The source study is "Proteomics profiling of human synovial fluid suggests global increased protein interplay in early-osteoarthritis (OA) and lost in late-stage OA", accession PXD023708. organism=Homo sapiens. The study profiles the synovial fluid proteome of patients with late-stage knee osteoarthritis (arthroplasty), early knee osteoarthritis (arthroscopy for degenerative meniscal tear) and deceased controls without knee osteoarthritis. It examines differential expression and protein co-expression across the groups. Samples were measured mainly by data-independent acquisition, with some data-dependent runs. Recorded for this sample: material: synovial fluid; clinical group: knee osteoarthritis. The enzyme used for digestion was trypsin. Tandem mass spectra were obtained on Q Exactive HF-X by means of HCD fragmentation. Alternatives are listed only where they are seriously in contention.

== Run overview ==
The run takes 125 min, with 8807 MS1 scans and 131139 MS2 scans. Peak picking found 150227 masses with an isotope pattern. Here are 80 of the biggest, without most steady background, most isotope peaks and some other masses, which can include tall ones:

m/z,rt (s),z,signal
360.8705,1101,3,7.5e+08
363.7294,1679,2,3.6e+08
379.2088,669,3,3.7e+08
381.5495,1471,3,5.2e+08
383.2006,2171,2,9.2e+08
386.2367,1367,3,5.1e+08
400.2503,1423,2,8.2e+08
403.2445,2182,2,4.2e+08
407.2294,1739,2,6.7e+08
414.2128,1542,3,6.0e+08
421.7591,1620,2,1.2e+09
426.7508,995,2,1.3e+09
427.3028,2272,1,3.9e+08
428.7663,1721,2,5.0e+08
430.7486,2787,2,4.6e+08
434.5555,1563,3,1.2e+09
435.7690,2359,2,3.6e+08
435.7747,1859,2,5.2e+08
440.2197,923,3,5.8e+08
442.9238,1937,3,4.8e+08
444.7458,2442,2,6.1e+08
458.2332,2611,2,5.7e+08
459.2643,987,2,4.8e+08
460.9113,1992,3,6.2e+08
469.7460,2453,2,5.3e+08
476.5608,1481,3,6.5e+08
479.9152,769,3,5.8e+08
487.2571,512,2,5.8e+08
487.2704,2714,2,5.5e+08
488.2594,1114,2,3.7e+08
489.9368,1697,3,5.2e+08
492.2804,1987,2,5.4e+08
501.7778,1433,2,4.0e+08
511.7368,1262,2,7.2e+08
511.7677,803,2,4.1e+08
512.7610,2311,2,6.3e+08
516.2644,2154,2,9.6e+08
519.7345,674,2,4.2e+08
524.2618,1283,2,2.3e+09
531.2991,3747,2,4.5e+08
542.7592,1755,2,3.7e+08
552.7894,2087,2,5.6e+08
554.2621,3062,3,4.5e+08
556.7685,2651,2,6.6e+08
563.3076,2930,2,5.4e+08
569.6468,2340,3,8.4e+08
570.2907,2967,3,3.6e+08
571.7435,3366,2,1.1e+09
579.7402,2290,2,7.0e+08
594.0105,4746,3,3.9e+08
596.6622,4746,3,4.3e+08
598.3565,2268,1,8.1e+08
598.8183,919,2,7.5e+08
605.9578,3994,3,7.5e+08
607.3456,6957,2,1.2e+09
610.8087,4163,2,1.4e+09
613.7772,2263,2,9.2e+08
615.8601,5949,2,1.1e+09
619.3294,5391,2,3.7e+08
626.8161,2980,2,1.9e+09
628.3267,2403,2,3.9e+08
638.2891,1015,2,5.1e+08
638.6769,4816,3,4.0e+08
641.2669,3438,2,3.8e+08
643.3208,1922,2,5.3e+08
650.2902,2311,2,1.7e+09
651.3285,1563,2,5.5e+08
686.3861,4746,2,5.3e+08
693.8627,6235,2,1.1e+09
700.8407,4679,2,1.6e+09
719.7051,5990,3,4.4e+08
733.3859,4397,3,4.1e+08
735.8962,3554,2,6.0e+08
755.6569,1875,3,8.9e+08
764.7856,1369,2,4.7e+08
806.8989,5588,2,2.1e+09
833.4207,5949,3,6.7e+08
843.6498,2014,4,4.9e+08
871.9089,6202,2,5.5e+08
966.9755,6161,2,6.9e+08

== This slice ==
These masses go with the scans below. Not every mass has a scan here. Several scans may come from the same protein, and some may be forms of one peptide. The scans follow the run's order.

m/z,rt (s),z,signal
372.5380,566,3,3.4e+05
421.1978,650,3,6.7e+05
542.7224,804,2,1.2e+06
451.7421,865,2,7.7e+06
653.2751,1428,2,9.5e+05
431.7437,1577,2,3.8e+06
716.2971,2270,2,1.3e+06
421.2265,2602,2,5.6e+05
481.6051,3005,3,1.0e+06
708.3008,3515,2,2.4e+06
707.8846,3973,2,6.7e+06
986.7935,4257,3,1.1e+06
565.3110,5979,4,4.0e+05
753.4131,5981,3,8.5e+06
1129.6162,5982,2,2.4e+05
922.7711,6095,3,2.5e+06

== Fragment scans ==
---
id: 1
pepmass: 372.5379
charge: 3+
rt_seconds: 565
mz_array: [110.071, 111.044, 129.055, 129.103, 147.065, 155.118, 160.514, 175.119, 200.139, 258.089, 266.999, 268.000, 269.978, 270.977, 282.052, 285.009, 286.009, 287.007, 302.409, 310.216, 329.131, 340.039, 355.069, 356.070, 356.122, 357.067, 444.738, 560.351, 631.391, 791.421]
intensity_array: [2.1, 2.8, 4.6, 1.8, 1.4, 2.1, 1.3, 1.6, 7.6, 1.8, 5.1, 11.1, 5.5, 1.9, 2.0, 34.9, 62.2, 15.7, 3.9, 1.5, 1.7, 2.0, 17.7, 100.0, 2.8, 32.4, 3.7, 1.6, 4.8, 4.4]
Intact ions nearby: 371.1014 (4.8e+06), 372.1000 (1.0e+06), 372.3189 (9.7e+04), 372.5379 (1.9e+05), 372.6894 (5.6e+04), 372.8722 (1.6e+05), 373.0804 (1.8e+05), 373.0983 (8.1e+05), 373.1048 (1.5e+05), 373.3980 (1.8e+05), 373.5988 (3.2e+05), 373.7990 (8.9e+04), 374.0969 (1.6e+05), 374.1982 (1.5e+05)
Potential peptides:
1. NIPC[Carbamidomethyl]AVTK[Carbamidomethyl]R 0.40
Source protein: Complement component C6 (C6, P13671), if the peptide is right
Annotated peaks: a2 (200.139) | y5 (631.391) | y6 (791.421) | y7++ (444.738) | y4 (560.351) | y1 (175.119)

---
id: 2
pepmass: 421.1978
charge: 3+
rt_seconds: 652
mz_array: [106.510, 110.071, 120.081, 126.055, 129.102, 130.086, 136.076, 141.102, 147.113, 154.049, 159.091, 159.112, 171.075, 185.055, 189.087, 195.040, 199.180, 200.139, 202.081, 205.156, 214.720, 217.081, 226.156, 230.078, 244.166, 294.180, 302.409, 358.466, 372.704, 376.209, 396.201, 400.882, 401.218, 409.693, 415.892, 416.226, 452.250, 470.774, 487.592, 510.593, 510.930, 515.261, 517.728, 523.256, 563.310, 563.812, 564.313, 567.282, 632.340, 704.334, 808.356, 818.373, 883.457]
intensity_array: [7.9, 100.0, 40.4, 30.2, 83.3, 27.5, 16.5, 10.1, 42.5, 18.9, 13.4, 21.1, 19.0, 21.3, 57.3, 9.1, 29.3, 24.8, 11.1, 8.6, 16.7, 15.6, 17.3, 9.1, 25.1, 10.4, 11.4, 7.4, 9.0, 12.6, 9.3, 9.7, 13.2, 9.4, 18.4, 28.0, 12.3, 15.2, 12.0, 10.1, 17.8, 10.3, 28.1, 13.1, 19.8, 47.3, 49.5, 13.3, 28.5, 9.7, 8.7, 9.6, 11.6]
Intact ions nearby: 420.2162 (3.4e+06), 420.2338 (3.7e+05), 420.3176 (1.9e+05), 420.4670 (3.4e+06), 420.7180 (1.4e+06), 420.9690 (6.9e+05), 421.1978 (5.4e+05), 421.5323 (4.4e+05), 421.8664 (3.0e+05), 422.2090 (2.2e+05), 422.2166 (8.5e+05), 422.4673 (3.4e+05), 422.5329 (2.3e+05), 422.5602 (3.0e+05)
Potential peptides:
1. SENINHN[Deamidated]SAFK 0.98
Source protein: Complement component C6 (C6, P13671)
Annotated peaks: Imm-H (110.071) | y1-H2O (129.102) | a2 (189.087) | y1 (147.113) | Imm-F (120.081) | y1-NH3 (130.086) | b2 (217.081) | y5 (567.282) | y9++ (523.256) | y4 (452.250) | y2 (294.180) | y6 (704.334) | y7 (818.373) | y7++ (409.693)

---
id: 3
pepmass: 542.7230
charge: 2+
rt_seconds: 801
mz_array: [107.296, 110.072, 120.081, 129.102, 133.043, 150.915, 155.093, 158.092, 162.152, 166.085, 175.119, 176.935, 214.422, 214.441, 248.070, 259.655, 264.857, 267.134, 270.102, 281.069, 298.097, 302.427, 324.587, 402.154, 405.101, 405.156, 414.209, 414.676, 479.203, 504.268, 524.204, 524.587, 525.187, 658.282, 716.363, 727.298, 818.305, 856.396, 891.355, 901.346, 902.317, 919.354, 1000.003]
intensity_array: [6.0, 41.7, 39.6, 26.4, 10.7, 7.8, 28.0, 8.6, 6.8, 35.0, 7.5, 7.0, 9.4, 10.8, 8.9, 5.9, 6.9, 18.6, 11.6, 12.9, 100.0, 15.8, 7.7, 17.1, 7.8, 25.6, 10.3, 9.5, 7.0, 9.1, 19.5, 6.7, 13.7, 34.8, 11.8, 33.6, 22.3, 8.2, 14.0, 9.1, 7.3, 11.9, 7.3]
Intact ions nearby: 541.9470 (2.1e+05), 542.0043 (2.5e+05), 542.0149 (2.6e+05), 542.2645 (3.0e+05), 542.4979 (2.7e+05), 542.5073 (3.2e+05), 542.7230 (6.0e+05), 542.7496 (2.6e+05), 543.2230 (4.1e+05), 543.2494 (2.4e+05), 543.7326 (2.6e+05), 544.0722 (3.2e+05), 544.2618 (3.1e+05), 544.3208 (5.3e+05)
Potential peptides:
1. RQEEDC[Carbamidomethyl]TF 0.95
Source protein: Complement component C6 (C6, P13671)
Annotated peaks: Imm-F (120.081) | y1 (166.085) | b5 (658.282) | b6 (818.305) | y2 (267.134) | a7 (891.355) | b7 (919.354) | Imm-C(cam) (133.043) | b3 (414.209) | b7-H2O (901.346) | b7-NH3 (902.317)

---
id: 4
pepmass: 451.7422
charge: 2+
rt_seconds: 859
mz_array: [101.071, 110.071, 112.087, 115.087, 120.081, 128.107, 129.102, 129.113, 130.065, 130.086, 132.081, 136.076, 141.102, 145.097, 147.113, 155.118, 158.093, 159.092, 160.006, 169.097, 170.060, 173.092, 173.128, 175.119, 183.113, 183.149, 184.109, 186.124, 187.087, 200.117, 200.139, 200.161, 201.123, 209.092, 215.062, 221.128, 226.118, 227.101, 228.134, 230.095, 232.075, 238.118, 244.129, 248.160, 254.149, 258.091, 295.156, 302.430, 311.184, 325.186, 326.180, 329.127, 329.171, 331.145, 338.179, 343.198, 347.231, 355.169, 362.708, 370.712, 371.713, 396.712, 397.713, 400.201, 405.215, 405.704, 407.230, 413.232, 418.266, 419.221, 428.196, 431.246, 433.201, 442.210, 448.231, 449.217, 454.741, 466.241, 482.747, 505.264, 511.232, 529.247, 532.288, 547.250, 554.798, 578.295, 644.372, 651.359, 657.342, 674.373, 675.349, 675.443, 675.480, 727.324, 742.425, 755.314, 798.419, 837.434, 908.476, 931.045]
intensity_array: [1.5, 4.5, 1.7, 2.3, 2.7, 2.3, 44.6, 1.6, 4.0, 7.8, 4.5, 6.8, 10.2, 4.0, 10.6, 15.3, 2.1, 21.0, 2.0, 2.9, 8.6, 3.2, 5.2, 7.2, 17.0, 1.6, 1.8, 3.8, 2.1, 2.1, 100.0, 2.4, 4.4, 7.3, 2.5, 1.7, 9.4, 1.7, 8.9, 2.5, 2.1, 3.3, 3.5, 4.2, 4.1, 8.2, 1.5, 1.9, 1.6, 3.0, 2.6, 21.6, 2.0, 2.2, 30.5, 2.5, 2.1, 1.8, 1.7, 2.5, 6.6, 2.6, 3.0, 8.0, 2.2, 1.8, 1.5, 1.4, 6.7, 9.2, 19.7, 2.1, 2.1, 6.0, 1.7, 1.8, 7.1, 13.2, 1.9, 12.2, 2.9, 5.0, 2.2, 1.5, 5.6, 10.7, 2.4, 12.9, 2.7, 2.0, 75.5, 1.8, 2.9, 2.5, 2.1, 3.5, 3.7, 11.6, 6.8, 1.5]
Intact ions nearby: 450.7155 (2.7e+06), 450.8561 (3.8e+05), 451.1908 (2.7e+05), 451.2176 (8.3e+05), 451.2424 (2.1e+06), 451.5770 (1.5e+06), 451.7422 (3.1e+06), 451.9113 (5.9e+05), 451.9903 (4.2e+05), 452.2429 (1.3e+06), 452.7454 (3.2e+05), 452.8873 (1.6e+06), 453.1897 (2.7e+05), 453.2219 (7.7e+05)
Potential peptides:
1. NIPC[Carbamidomethyl]AVTK 0.99
Source protein: Complement component C6 (C6, P13671)
Annotated peaks: a2 (200.139) | y6 (675.349) | y1-H2O (129.102) | y6++ (338.179) | PC[Carbamidomethyl]A internal (329.127) | PC[Carbamidomethyl]AV internal (428.196) | y5 (578.295) | y1 (147.113) | b2 (228.134) | y1-NH3 (130.086) | y4 (418.266) | IPC[Carbamidomethyl]A internal (442.210) | PC[Carbamidomethyl]AVT internal (529.247) | y4-NH3++ (201.123) | y2 (248.160) | b3 (325.186) | y6-H2O (657.342) | C[Carbamidomethyl]AV internal (331.145) | y3 (347.231) | y6-H2O++ (329.171)

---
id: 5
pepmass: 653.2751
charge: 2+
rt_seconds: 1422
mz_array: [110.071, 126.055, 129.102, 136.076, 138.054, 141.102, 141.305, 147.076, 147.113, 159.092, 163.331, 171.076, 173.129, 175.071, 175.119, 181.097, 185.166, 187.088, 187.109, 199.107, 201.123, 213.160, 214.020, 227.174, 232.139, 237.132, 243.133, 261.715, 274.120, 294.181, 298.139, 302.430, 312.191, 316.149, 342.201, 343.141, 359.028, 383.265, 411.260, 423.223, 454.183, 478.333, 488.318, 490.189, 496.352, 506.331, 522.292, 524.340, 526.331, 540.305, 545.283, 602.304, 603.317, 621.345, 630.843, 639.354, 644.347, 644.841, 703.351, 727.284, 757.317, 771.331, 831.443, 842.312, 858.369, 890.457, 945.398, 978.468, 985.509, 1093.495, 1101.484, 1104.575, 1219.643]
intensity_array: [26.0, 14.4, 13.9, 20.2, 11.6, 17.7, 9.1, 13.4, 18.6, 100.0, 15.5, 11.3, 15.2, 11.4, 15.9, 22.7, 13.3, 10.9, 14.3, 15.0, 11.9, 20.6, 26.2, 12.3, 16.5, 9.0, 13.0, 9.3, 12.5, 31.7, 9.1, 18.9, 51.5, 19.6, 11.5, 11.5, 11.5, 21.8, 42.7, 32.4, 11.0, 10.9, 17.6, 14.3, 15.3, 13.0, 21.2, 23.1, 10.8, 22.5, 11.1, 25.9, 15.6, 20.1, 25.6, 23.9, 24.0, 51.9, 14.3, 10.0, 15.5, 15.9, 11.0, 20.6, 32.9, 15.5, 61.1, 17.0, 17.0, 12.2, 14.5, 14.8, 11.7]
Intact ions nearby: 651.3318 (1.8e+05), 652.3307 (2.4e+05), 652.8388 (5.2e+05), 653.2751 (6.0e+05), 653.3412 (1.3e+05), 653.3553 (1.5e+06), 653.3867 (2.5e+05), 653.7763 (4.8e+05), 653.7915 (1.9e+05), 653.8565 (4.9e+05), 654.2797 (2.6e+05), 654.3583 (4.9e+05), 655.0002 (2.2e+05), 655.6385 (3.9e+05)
Potential peptides:
1. SSWSTC[Carbamidomethyl]DATYK 0.90
Source protein: Complement component C6 (C6, P13671)
Annotated peaks: Imm-W (159.092) | y8 (945.398) | y7 (858.369) | Imm-Y (136.076) | y1 (147.113) | y6 (757.317) | y1-H2O (129.102) | a2 (147.076) | b3-H2O (343.141) | b2 (175.071)

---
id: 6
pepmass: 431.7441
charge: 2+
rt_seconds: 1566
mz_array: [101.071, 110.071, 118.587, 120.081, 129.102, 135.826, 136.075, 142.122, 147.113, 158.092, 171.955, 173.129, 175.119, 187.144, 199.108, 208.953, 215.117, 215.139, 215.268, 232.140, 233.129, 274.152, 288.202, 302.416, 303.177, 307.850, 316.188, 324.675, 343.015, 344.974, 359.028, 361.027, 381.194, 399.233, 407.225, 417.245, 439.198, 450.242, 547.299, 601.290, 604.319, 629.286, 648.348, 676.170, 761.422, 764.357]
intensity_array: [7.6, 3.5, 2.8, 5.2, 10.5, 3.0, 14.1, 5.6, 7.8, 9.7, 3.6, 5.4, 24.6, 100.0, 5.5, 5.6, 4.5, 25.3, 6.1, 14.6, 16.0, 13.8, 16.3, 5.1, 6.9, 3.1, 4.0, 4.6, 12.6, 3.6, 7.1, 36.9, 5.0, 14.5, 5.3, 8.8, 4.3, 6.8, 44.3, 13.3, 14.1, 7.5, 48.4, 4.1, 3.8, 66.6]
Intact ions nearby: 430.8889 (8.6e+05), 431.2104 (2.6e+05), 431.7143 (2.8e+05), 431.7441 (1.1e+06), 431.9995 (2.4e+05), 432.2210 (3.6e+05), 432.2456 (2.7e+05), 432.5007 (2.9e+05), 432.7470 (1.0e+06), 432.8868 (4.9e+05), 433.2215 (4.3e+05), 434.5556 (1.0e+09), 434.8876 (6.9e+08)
Potential peptides:
1. TITPFQR 0.99
Source protein: Complement component C6 (C6, P13671)
Annotated peaks: a2 (187.144) | y5 (648.348) | y4 (547.299) | b2 (215.139) | y1 (175.119) | y4++ (274.152) | y1-NH3 (158.092) | Imm-Q (101.071) | y2 (303.177) | y3 (450.242) | TP internal (199.108) | Imm-F (120.081) | y5++ (324.675) | b3 (316.188) | y6 (761.422)

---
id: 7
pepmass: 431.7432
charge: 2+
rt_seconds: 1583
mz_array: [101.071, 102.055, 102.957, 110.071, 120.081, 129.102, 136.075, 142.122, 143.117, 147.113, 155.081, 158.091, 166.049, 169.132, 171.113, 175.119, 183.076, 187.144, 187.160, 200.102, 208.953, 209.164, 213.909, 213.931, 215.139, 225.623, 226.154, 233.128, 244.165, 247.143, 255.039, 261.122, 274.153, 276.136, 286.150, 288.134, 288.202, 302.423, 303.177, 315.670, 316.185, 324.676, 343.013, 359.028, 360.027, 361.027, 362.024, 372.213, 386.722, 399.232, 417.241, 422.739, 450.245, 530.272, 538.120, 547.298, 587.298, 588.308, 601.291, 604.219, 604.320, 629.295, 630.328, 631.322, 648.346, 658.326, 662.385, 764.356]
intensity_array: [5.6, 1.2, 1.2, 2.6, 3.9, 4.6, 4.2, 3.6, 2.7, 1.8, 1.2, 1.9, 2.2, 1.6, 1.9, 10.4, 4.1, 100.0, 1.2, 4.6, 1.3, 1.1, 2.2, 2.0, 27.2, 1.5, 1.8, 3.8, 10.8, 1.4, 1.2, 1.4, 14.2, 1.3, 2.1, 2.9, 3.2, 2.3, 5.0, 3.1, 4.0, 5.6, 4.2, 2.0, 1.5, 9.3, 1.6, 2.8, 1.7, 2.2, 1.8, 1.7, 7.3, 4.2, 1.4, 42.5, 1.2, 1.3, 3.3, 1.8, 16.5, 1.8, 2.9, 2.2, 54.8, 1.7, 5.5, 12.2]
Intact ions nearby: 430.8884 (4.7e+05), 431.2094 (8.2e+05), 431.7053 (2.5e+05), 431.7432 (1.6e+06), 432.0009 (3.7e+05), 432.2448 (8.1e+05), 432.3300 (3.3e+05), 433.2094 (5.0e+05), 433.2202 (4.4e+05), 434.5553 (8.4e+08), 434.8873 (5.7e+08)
The same precursor as scan 6 and at about the same time. Shared peaks include that scan's b3, y1, y2, y3, y4, y4++, y5 and y5++.
Potential peptides:
1. TITPFQR 0.98
Source protein: Complement component C6 (C6, P13671)
Annotated peaks: a2 (187.144) | y5 (648.346) | y4 (547.298) | b2 (215.139) | y4++ (274.153) | y1 (175.119) | y3 (450.245) | Imm-Q (101.071) | y5++ (324.676) | y2 (303.177) | y4-NH3 (530.272) | b3 (316.185) | Imm-F (120.081) | y5-H2O++ (315.670) | y6-H2O++ (372.213) | y5-NH3 (631.322) | y2-NH3 (286.150) | y1-NH3 (158.091) | precursor-H2O++ (422.739) | FQ internal (276.136)

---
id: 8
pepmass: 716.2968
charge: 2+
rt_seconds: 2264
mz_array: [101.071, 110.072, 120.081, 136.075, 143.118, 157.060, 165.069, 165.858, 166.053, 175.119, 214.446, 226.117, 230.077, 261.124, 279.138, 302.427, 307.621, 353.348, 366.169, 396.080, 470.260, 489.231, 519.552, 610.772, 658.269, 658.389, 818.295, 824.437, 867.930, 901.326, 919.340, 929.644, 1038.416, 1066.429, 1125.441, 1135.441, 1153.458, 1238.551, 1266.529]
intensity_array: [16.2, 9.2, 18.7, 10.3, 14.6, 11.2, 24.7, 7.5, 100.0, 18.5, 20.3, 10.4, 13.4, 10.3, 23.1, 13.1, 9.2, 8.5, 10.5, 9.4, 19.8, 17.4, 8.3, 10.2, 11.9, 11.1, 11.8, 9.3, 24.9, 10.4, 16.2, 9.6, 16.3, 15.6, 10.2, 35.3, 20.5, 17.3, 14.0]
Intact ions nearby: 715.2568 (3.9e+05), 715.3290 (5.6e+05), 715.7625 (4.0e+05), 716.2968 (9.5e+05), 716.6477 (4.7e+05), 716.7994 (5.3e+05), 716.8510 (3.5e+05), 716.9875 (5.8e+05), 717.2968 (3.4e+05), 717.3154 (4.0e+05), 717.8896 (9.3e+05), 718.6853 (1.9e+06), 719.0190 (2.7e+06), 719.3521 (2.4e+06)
Potential peptides:
1. RQEEDC[Carbamidomethyl]TFSIM[Oxidation] 0.99
Source protein: Complement component C6 (C6, P13671)
Annotated peaks: y1 (166.053) | b9-H2O (1135.441) | y2 (279.138) | b9 (1153.458) | Imm-F (120.081) | a10 (1238.551) | Imm-Q (101.071) | b8 (1066.429) | b10 (1266.529) | b5 (658.269) | y3 (366.169)

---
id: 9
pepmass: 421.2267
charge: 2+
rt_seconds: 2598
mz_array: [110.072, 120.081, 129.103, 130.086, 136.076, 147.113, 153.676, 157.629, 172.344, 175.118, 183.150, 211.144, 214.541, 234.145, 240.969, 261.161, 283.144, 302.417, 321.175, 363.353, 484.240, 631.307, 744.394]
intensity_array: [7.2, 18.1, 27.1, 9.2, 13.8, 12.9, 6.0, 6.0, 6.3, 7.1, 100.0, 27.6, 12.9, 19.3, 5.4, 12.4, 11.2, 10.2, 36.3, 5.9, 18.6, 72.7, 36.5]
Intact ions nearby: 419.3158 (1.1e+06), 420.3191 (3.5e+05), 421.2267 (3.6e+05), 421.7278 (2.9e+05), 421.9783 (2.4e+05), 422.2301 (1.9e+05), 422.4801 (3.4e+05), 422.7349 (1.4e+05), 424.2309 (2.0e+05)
Potential peptides:
1. PIFYSSK 0.99
Source protein: Complement component C6 (C6, P13671)
Annotated peaks: a2 (183.150) | y5 (631.307) | y6 (744.394) | y3 (321.175) | b2 (211.144) | y1-H2O (129.103) | y2 (234.145) | y4 (484.240) | Imm-F (120.081) | Imm-Y (136.076) | y1 (147.113) | IF internal (261.161) | y1-NH3 (130.086)

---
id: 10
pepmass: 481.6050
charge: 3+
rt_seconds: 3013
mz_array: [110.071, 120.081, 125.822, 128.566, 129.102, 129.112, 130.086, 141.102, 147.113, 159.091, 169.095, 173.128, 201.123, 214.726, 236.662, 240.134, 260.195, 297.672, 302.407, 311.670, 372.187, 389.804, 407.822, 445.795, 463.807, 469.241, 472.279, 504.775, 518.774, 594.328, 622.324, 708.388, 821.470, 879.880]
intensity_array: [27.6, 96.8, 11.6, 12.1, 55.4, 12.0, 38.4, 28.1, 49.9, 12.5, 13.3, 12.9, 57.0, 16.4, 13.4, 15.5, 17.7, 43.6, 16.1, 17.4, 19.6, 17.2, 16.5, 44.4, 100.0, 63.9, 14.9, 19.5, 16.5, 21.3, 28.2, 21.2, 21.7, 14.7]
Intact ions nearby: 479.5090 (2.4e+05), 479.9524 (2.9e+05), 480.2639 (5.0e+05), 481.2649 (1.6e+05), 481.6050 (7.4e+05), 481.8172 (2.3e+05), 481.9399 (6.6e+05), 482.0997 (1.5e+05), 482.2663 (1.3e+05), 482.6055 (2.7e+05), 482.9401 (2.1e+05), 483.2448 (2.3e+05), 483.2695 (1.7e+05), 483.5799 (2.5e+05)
Potential peptides:
1. AK[Carbamidomethyl]DLHLSDVFLK 0.65
2. [Carbamidomethyl]-AKDLHLSDVFLK 0.05
The fragments leave the site open.
Source protein: Complement component C6 (C6, P13671), if the peptide is right
Annotated peaks under the best match: b2-H2O++ (120.081) | b8++ (469.241) | LS internal (201.123) | y1-H2O (129.102) | y1 (147.113) | y1-NH3 (130.086) | b5 (622.324) | Imm-H (110.071) | y7 (821.470) | y6 (708.388) | b3 (372.187) | y2 (260.195) | b5++ (311.670) | b9++ (518.774) | b2-NH3 (240.134) | LS-CO internal (173.128)

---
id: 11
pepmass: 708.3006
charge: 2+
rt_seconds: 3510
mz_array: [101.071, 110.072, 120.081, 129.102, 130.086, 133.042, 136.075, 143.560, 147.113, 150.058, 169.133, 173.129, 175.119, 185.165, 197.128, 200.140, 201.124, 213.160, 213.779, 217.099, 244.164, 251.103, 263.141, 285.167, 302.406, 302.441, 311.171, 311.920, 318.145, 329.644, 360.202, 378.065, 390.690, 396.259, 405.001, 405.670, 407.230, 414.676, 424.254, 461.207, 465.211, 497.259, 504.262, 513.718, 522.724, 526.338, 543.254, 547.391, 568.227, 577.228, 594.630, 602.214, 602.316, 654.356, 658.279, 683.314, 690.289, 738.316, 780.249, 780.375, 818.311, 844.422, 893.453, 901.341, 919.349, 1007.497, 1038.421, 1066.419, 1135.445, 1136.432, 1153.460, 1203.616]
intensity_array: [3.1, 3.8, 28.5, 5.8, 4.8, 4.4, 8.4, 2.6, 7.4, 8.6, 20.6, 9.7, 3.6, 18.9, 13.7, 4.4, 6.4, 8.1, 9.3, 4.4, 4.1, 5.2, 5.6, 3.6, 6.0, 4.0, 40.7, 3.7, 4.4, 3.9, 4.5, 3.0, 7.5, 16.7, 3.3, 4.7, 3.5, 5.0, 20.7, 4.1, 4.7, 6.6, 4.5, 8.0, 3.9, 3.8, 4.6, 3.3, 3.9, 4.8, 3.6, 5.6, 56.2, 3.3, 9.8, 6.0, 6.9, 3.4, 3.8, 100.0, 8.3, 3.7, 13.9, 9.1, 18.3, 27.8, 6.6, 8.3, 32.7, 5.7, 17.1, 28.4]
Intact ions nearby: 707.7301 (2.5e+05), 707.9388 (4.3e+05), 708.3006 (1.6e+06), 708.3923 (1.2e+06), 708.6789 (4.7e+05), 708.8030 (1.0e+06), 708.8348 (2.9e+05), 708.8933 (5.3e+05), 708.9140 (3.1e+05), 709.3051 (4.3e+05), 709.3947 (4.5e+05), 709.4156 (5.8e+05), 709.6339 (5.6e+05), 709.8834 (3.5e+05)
Compared with scan 8, this peptide measures about 15.99 Da lighter. The peaks in common include scan 8's b5, b8 and b9. Moved by the same mass: that scan's y1 to 150.058, y2 to 263.141.
Potential peptides:
1. RQEEDC[Carbamidomethyl]TFSIM 0.99
Source protein: Complement component C6 (C6, P13671)
Annotated peaks: b9-H2O (1135.445) | Imm-F (120.081) | b7 (919.349) | b9 (1153.460) | b5 (658.279) | b7-H2O (901.341) | y1 (150.058) | b8 (1066.419) | b6 (818.311) | b9-NH3 (1136.432) | y2 (263.141) | b9++ (577.228) | b4 (543.254) | Imm-C(cam) (133.042) | b9-H2O++ (568.227) | b5++ (329.644) | b2 (285.167) | Imm-Q (101.071)

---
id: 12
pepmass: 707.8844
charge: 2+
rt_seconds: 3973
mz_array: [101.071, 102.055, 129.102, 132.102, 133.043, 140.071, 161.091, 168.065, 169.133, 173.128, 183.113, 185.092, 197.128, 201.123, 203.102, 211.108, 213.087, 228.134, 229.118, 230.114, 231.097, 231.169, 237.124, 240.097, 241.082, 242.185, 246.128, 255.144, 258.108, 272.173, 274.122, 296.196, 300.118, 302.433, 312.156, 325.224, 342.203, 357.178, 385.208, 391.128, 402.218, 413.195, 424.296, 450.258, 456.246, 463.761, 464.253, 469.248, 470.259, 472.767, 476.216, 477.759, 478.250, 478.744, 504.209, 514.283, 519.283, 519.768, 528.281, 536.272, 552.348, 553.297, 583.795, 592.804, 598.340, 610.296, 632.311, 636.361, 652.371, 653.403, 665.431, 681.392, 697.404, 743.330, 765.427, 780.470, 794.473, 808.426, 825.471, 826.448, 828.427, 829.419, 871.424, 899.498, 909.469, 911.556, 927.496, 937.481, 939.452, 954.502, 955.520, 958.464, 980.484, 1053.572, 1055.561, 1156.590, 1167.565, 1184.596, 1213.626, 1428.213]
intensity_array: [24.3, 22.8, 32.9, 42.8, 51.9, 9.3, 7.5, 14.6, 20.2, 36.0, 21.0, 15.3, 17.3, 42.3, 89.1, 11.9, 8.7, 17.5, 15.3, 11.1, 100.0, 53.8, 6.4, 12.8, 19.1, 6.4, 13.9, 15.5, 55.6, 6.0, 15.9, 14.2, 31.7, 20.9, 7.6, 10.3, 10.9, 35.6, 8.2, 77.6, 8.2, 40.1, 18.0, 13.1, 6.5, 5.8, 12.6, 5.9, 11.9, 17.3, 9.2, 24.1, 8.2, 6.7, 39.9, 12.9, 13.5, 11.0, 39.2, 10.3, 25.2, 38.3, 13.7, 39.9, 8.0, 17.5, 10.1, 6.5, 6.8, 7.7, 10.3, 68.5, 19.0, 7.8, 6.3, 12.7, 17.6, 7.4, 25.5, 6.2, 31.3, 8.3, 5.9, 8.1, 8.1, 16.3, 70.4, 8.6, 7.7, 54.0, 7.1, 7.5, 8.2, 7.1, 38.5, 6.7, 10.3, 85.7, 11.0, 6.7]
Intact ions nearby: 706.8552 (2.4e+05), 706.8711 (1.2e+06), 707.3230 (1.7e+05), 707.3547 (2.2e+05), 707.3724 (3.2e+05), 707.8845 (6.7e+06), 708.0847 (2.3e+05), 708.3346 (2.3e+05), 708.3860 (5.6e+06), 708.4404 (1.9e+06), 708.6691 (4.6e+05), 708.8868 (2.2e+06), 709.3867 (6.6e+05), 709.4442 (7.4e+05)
Potential peptides:
1. TEC[Carbamidomethyl]IKPVVQEVL 0.99
Source protein: Complement component C6 (C6, P13671)
Annotated peaks: b2 (231.097) | a2 (203.102) | b10 (1184.596) | b3 (391.128) | b8 (927.496) | y2 (231.169) | Imm-C(cam) (133.043) | y1 (132.102) | b4 (504.209) | b10++ (592.804) | b9++ (528.281) | b9 (1055.561) | PVVQE internal (553.297) | VQE internal (357.178) | b7 (828.427) | Imm-Q (101.071) | Imm-E (102.055) | y8 (911.556) | PVV internal (296.196) | b10-H2O++ (583.795) | b8++ (464.253) | y4-H2O (470.259) | b9-NH3++ (519.768) | y3-H2O (342.203) | b10-NH3 (1167.565) | KPV internal (325.224) | b5 (632.311) | a4 (476.216) | b2-H2O (213.087) | C[Carbamidomethyl]IK internal (402.218) | a8 (899.498) | VVQE internal (456.246)

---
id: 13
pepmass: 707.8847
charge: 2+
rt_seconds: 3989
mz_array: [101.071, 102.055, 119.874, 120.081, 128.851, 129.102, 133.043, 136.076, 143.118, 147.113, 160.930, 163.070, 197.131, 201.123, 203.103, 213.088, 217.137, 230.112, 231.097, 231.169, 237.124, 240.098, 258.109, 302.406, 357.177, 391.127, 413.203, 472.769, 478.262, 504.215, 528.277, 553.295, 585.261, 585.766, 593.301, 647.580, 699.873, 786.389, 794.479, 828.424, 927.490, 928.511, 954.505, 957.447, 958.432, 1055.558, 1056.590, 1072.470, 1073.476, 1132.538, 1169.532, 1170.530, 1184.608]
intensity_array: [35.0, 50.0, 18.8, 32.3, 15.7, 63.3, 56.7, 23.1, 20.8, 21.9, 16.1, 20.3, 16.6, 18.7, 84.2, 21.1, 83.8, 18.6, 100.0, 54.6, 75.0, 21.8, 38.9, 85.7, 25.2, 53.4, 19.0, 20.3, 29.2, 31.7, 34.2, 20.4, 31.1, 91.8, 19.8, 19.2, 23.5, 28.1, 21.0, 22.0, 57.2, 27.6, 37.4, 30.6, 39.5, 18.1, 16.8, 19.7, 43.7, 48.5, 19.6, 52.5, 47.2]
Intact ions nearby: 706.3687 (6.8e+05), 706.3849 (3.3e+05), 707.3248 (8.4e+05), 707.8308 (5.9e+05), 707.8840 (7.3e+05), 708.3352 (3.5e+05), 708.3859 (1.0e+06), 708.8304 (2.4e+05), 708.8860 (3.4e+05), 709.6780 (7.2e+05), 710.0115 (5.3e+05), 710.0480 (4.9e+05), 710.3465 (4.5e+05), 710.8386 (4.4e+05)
Same precursor as scan 12 and at about the same time. Shared peaks include scan 12's b3, b4, b7, b8, b9, b9++, b10 and y2.
Potential peptides:
1. TEC[Carbamidomethyl]IKPVVQEVL 0.99
Source protein: Complement component C6 (C6, P13671)
Annotated peaks: b2 (231.097) | a2 (203.103) | b8 (927.490) | Imm-C(cam) (133.043) | y2 (231.169) | b3 (391.127) | Imm-E (102.055) | b10 (1184.608) | Imm-Q (101.071) | b9++ (528.277) | b4 (504.215) | VQE internal (357.177) | b7 (828.424) | b2-H2O (213.088) | PVVQE internal (553.295) | b9 (1055.558)

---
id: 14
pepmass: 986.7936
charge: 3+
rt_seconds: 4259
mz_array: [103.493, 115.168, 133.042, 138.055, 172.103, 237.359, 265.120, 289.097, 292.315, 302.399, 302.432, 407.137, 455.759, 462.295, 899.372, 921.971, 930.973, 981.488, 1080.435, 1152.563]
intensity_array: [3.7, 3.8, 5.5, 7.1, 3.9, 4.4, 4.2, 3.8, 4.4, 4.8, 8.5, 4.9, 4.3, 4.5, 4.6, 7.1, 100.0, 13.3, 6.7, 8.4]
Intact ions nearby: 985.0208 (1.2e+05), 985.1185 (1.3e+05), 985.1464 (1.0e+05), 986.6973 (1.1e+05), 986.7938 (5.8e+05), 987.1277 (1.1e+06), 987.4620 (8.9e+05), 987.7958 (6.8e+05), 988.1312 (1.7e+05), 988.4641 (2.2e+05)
Potential peptides:
1. YTC[Carbamidomethyl]QGNSWTPPISNSLTC[Carbamidomethyl]EK[Carbamidomethyl]DTLTK 0.30
Source protein: Complement component C6 (C6, P13671), if the peptide is right
Annotated peaks: y16++ (930.973) | y17++ (981.488) | y9 (1152.563) | y16-H2O++ (921.971) | b9-H2O (1080.435) | Imm-C(cam) (133.042) | b3-H2O (407.137) | y4 (462.295) | b2 (265.120) | C[Carbamidomethyl]Q internal (289.097)

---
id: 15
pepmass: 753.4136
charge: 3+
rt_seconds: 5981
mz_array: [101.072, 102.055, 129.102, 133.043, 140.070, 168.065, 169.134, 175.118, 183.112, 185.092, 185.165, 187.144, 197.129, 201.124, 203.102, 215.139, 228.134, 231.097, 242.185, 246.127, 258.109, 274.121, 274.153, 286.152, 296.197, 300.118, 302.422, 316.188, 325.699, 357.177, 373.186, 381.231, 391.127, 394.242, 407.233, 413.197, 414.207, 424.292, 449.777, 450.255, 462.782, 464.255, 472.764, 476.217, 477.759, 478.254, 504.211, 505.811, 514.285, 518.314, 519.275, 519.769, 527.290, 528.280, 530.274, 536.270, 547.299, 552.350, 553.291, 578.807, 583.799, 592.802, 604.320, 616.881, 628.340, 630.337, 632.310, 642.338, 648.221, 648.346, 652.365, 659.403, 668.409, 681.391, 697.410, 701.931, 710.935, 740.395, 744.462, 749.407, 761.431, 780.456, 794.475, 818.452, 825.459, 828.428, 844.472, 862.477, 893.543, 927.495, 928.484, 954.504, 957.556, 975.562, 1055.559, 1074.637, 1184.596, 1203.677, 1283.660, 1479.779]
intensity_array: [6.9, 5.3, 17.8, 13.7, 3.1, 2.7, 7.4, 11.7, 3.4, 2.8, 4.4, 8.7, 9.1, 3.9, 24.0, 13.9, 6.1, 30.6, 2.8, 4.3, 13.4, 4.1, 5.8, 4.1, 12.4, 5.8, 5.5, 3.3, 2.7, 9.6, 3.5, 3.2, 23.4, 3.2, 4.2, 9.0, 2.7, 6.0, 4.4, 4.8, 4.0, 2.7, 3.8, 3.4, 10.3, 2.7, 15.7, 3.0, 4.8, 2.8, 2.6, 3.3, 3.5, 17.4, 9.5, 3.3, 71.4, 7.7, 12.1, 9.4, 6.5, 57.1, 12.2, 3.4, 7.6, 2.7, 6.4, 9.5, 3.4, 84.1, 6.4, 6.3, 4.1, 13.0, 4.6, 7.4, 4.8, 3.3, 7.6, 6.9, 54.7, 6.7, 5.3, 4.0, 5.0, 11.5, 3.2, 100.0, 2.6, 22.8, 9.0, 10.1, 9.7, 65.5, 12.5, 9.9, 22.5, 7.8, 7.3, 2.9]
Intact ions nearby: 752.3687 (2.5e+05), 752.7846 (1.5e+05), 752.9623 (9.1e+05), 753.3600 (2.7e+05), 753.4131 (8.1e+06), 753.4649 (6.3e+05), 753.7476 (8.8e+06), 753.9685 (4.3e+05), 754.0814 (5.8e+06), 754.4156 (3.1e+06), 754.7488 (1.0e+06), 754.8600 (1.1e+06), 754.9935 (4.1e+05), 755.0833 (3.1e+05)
Relative to scan 13, the neutral mass is about 843.46 Da heavier. Recurring here: scan 13's b2, b3, b4, b7, b8, b9, b9++ and b10. Shifted by that mass: that scan's y2 to 1074.637 (y9 here).
Potential peptides:
1. TEC[Carbamidomethyl]IKPVVQEVLTITPFQR 0.99
Source protein: Complement component C6 (C6, P13671)
Annotated peaks: y7 (862.477) | y5 (648.346) | y4 (547.299) | y8 (975.562) | b10++ (592.802) | y6 (761.431) | b2 (231.097) | a2 (203.102) | b3 (391.127) | b8 (927.495) | b10 (1184.596) | b9++ (528.280) | b4 (504.211) | LT internal (215.139) | Imm-C(cam) (133.043) | QE internal (258.109) | b9 (1055.559) | PVV internal (296.197) | y1 (175.118) | b7 (828.428) | y9 (1074.637) | y8-H2O (957.556) | VQE internal (357.177) | b11++ (642.338) | y4-NH3 (530.274) | PV internal (197.129) | LT-CO internal (187.144) | y10 (1203.677) | PV-CO internal (169.134) | b11 (1283.660) | Imm-Q (101.072) | b13++ (749.407) | b10-H2O++ (583.799) | PVVQEV internal (652.365) | b5 (632.310) | VQ internal (228.134) | KPVV internal (424.292) | y4++ (274.153) | Imm-E (102.055) | C[Carbamidomethyl]I-CO internal (246.127) | C[Carbamidomethyl]I internal (274.121) | y2-NH3 (286.152) | PFQ internal (373.186) | a4 (476.217) | TIT internal (316.188) | b9-NH3++ (519.769) | b13-H2O++ (740.395) | y7-H2O (844.472) | b13-H2O (1479.779) | IK internal (242.185) | b8++ (464.255) | y5-H2O (630.337) | b9-H2O++ (519.275)

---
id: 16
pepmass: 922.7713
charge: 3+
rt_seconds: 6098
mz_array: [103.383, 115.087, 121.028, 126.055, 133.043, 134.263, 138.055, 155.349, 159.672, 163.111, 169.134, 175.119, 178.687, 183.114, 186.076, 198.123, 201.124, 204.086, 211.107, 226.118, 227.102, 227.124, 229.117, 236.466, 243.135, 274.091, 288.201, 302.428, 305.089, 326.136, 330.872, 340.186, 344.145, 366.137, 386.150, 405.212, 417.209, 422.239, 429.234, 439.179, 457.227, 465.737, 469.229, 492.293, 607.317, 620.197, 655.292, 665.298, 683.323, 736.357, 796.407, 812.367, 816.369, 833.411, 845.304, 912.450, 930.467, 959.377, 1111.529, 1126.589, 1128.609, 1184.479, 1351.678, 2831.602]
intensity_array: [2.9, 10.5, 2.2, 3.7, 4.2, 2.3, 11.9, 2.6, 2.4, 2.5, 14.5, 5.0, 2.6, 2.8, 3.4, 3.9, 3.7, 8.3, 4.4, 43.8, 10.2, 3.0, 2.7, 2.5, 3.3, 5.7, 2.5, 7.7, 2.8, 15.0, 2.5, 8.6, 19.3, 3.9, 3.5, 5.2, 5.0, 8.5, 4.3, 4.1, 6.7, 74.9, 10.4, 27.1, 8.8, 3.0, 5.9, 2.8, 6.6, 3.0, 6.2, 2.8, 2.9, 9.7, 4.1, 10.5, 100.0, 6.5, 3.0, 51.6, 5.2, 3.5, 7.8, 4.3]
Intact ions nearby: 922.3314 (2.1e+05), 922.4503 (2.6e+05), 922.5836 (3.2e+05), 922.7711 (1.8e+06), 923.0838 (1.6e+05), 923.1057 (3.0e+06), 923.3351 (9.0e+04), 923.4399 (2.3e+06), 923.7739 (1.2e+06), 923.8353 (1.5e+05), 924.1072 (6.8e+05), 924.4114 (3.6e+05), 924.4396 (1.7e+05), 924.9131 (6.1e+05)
Potential peptides:
1. EVDLPEIEADSGC[Carbamidomethyl]PQPVPPEN[Deamidated]GFIR 0.99
Source protein: Complement component C6 (C6, P13671)
Annotated peaks: y8 (930.467) | y8++ (465.737) | y10 (1126.589) | PQ internal (226.118) | y4 (492.293) | b3 (344.145) | b3-H2O (326.136) | y8-H2O (912.450) | PEIE internal (469.229) | PE internal (227.102) | y7 (833.411) | y5 (607.317) | LPE internal (340.186) | PQPV internal (422.239) | y12 (1351.678) | b4 (457.227) | b6 (683.323) | b7 (796.407) | PEIEAD internal (655.292) | y1 (175.119) | y7++ (417.209) | b2-H2O (211.107) | a4 (429.234) | Imm-C(cam) (133.043) | PPEN[Deamidated] internal (439.179) | PQ-CO internal (198.123) | a2 (201.124) | C[Carbamidomethyl]PQ internal (386.150) | EI internal (243.135) | b10 (1111.529) | y6 (736.357) | SGC[Carbamidomethyl] internal (305.089) | b2 (229.117) | y2 (288.201)

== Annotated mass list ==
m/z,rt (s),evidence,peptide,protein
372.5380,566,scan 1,NIPC[Carbamidomethyl]AVTK[Carbamidomethyl]R (only a guess),"C6, if the peptide is right"
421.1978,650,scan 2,SENINHN[Deamidated]SAFK,C6
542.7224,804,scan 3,RQEEDC[Carbamidomethyl]TF,C6
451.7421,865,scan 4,NIPC[Carbamidomethyl]AVTK,C6
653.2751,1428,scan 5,SSWSTC[Carbamidomethyl]DATYK,C6
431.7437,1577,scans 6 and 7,TITPFQR,C6
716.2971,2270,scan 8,RQEEDC[Carbamidomethyl]TFSIM[Oxidation],C6
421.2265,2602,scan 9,PIFYSSK,C6
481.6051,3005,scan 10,AK[Carbamidomethyl]DLHLSDVFLK (uncertain),"C6, if the peptide is right"
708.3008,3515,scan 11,RQEEDC[Carbamidomethyl]TFSIM,C6
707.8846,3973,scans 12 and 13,TEC[Carbamidomethyl]IKPVVQEVL,C6
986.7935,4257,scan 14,YTC[Carbamidomethyl]QGNSWTPPISNSLTC[Carbamidomethyl]EK[Carbamidomethyl]DTLTK (only a guess),"C6, if the peptide is right"
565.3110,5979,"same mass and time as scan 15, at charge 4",TEC[Carbamidomethyl]IKPVVQEVLTITPFQR,C6
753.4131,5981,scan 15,TEC[Carbamidomethyl]IKPVVQEVLTITPFQR,C6
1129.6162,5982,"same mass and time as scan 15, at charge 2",TEC[Carbamidomethyl]IKPVVQEVLTITPFQR,C6
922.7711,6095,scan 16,EVDLPEIEADSGC[Carbamidomethyl]PQPVPPEN[Deamidated]GFIR,C6

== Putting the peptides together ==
- Scans 2, 3, 4, 5, 6, 7, 8, 9, 11, 12, 13, 15 and 16: 10 peptides of Complement component C6 (C6, P13671). These scans cover residues 282-288, 290-300, 496-503, 572-582, 606-616, 632-656 and 702-720 of its 934 residues. Scans 1, 10 and 14 may belong here too.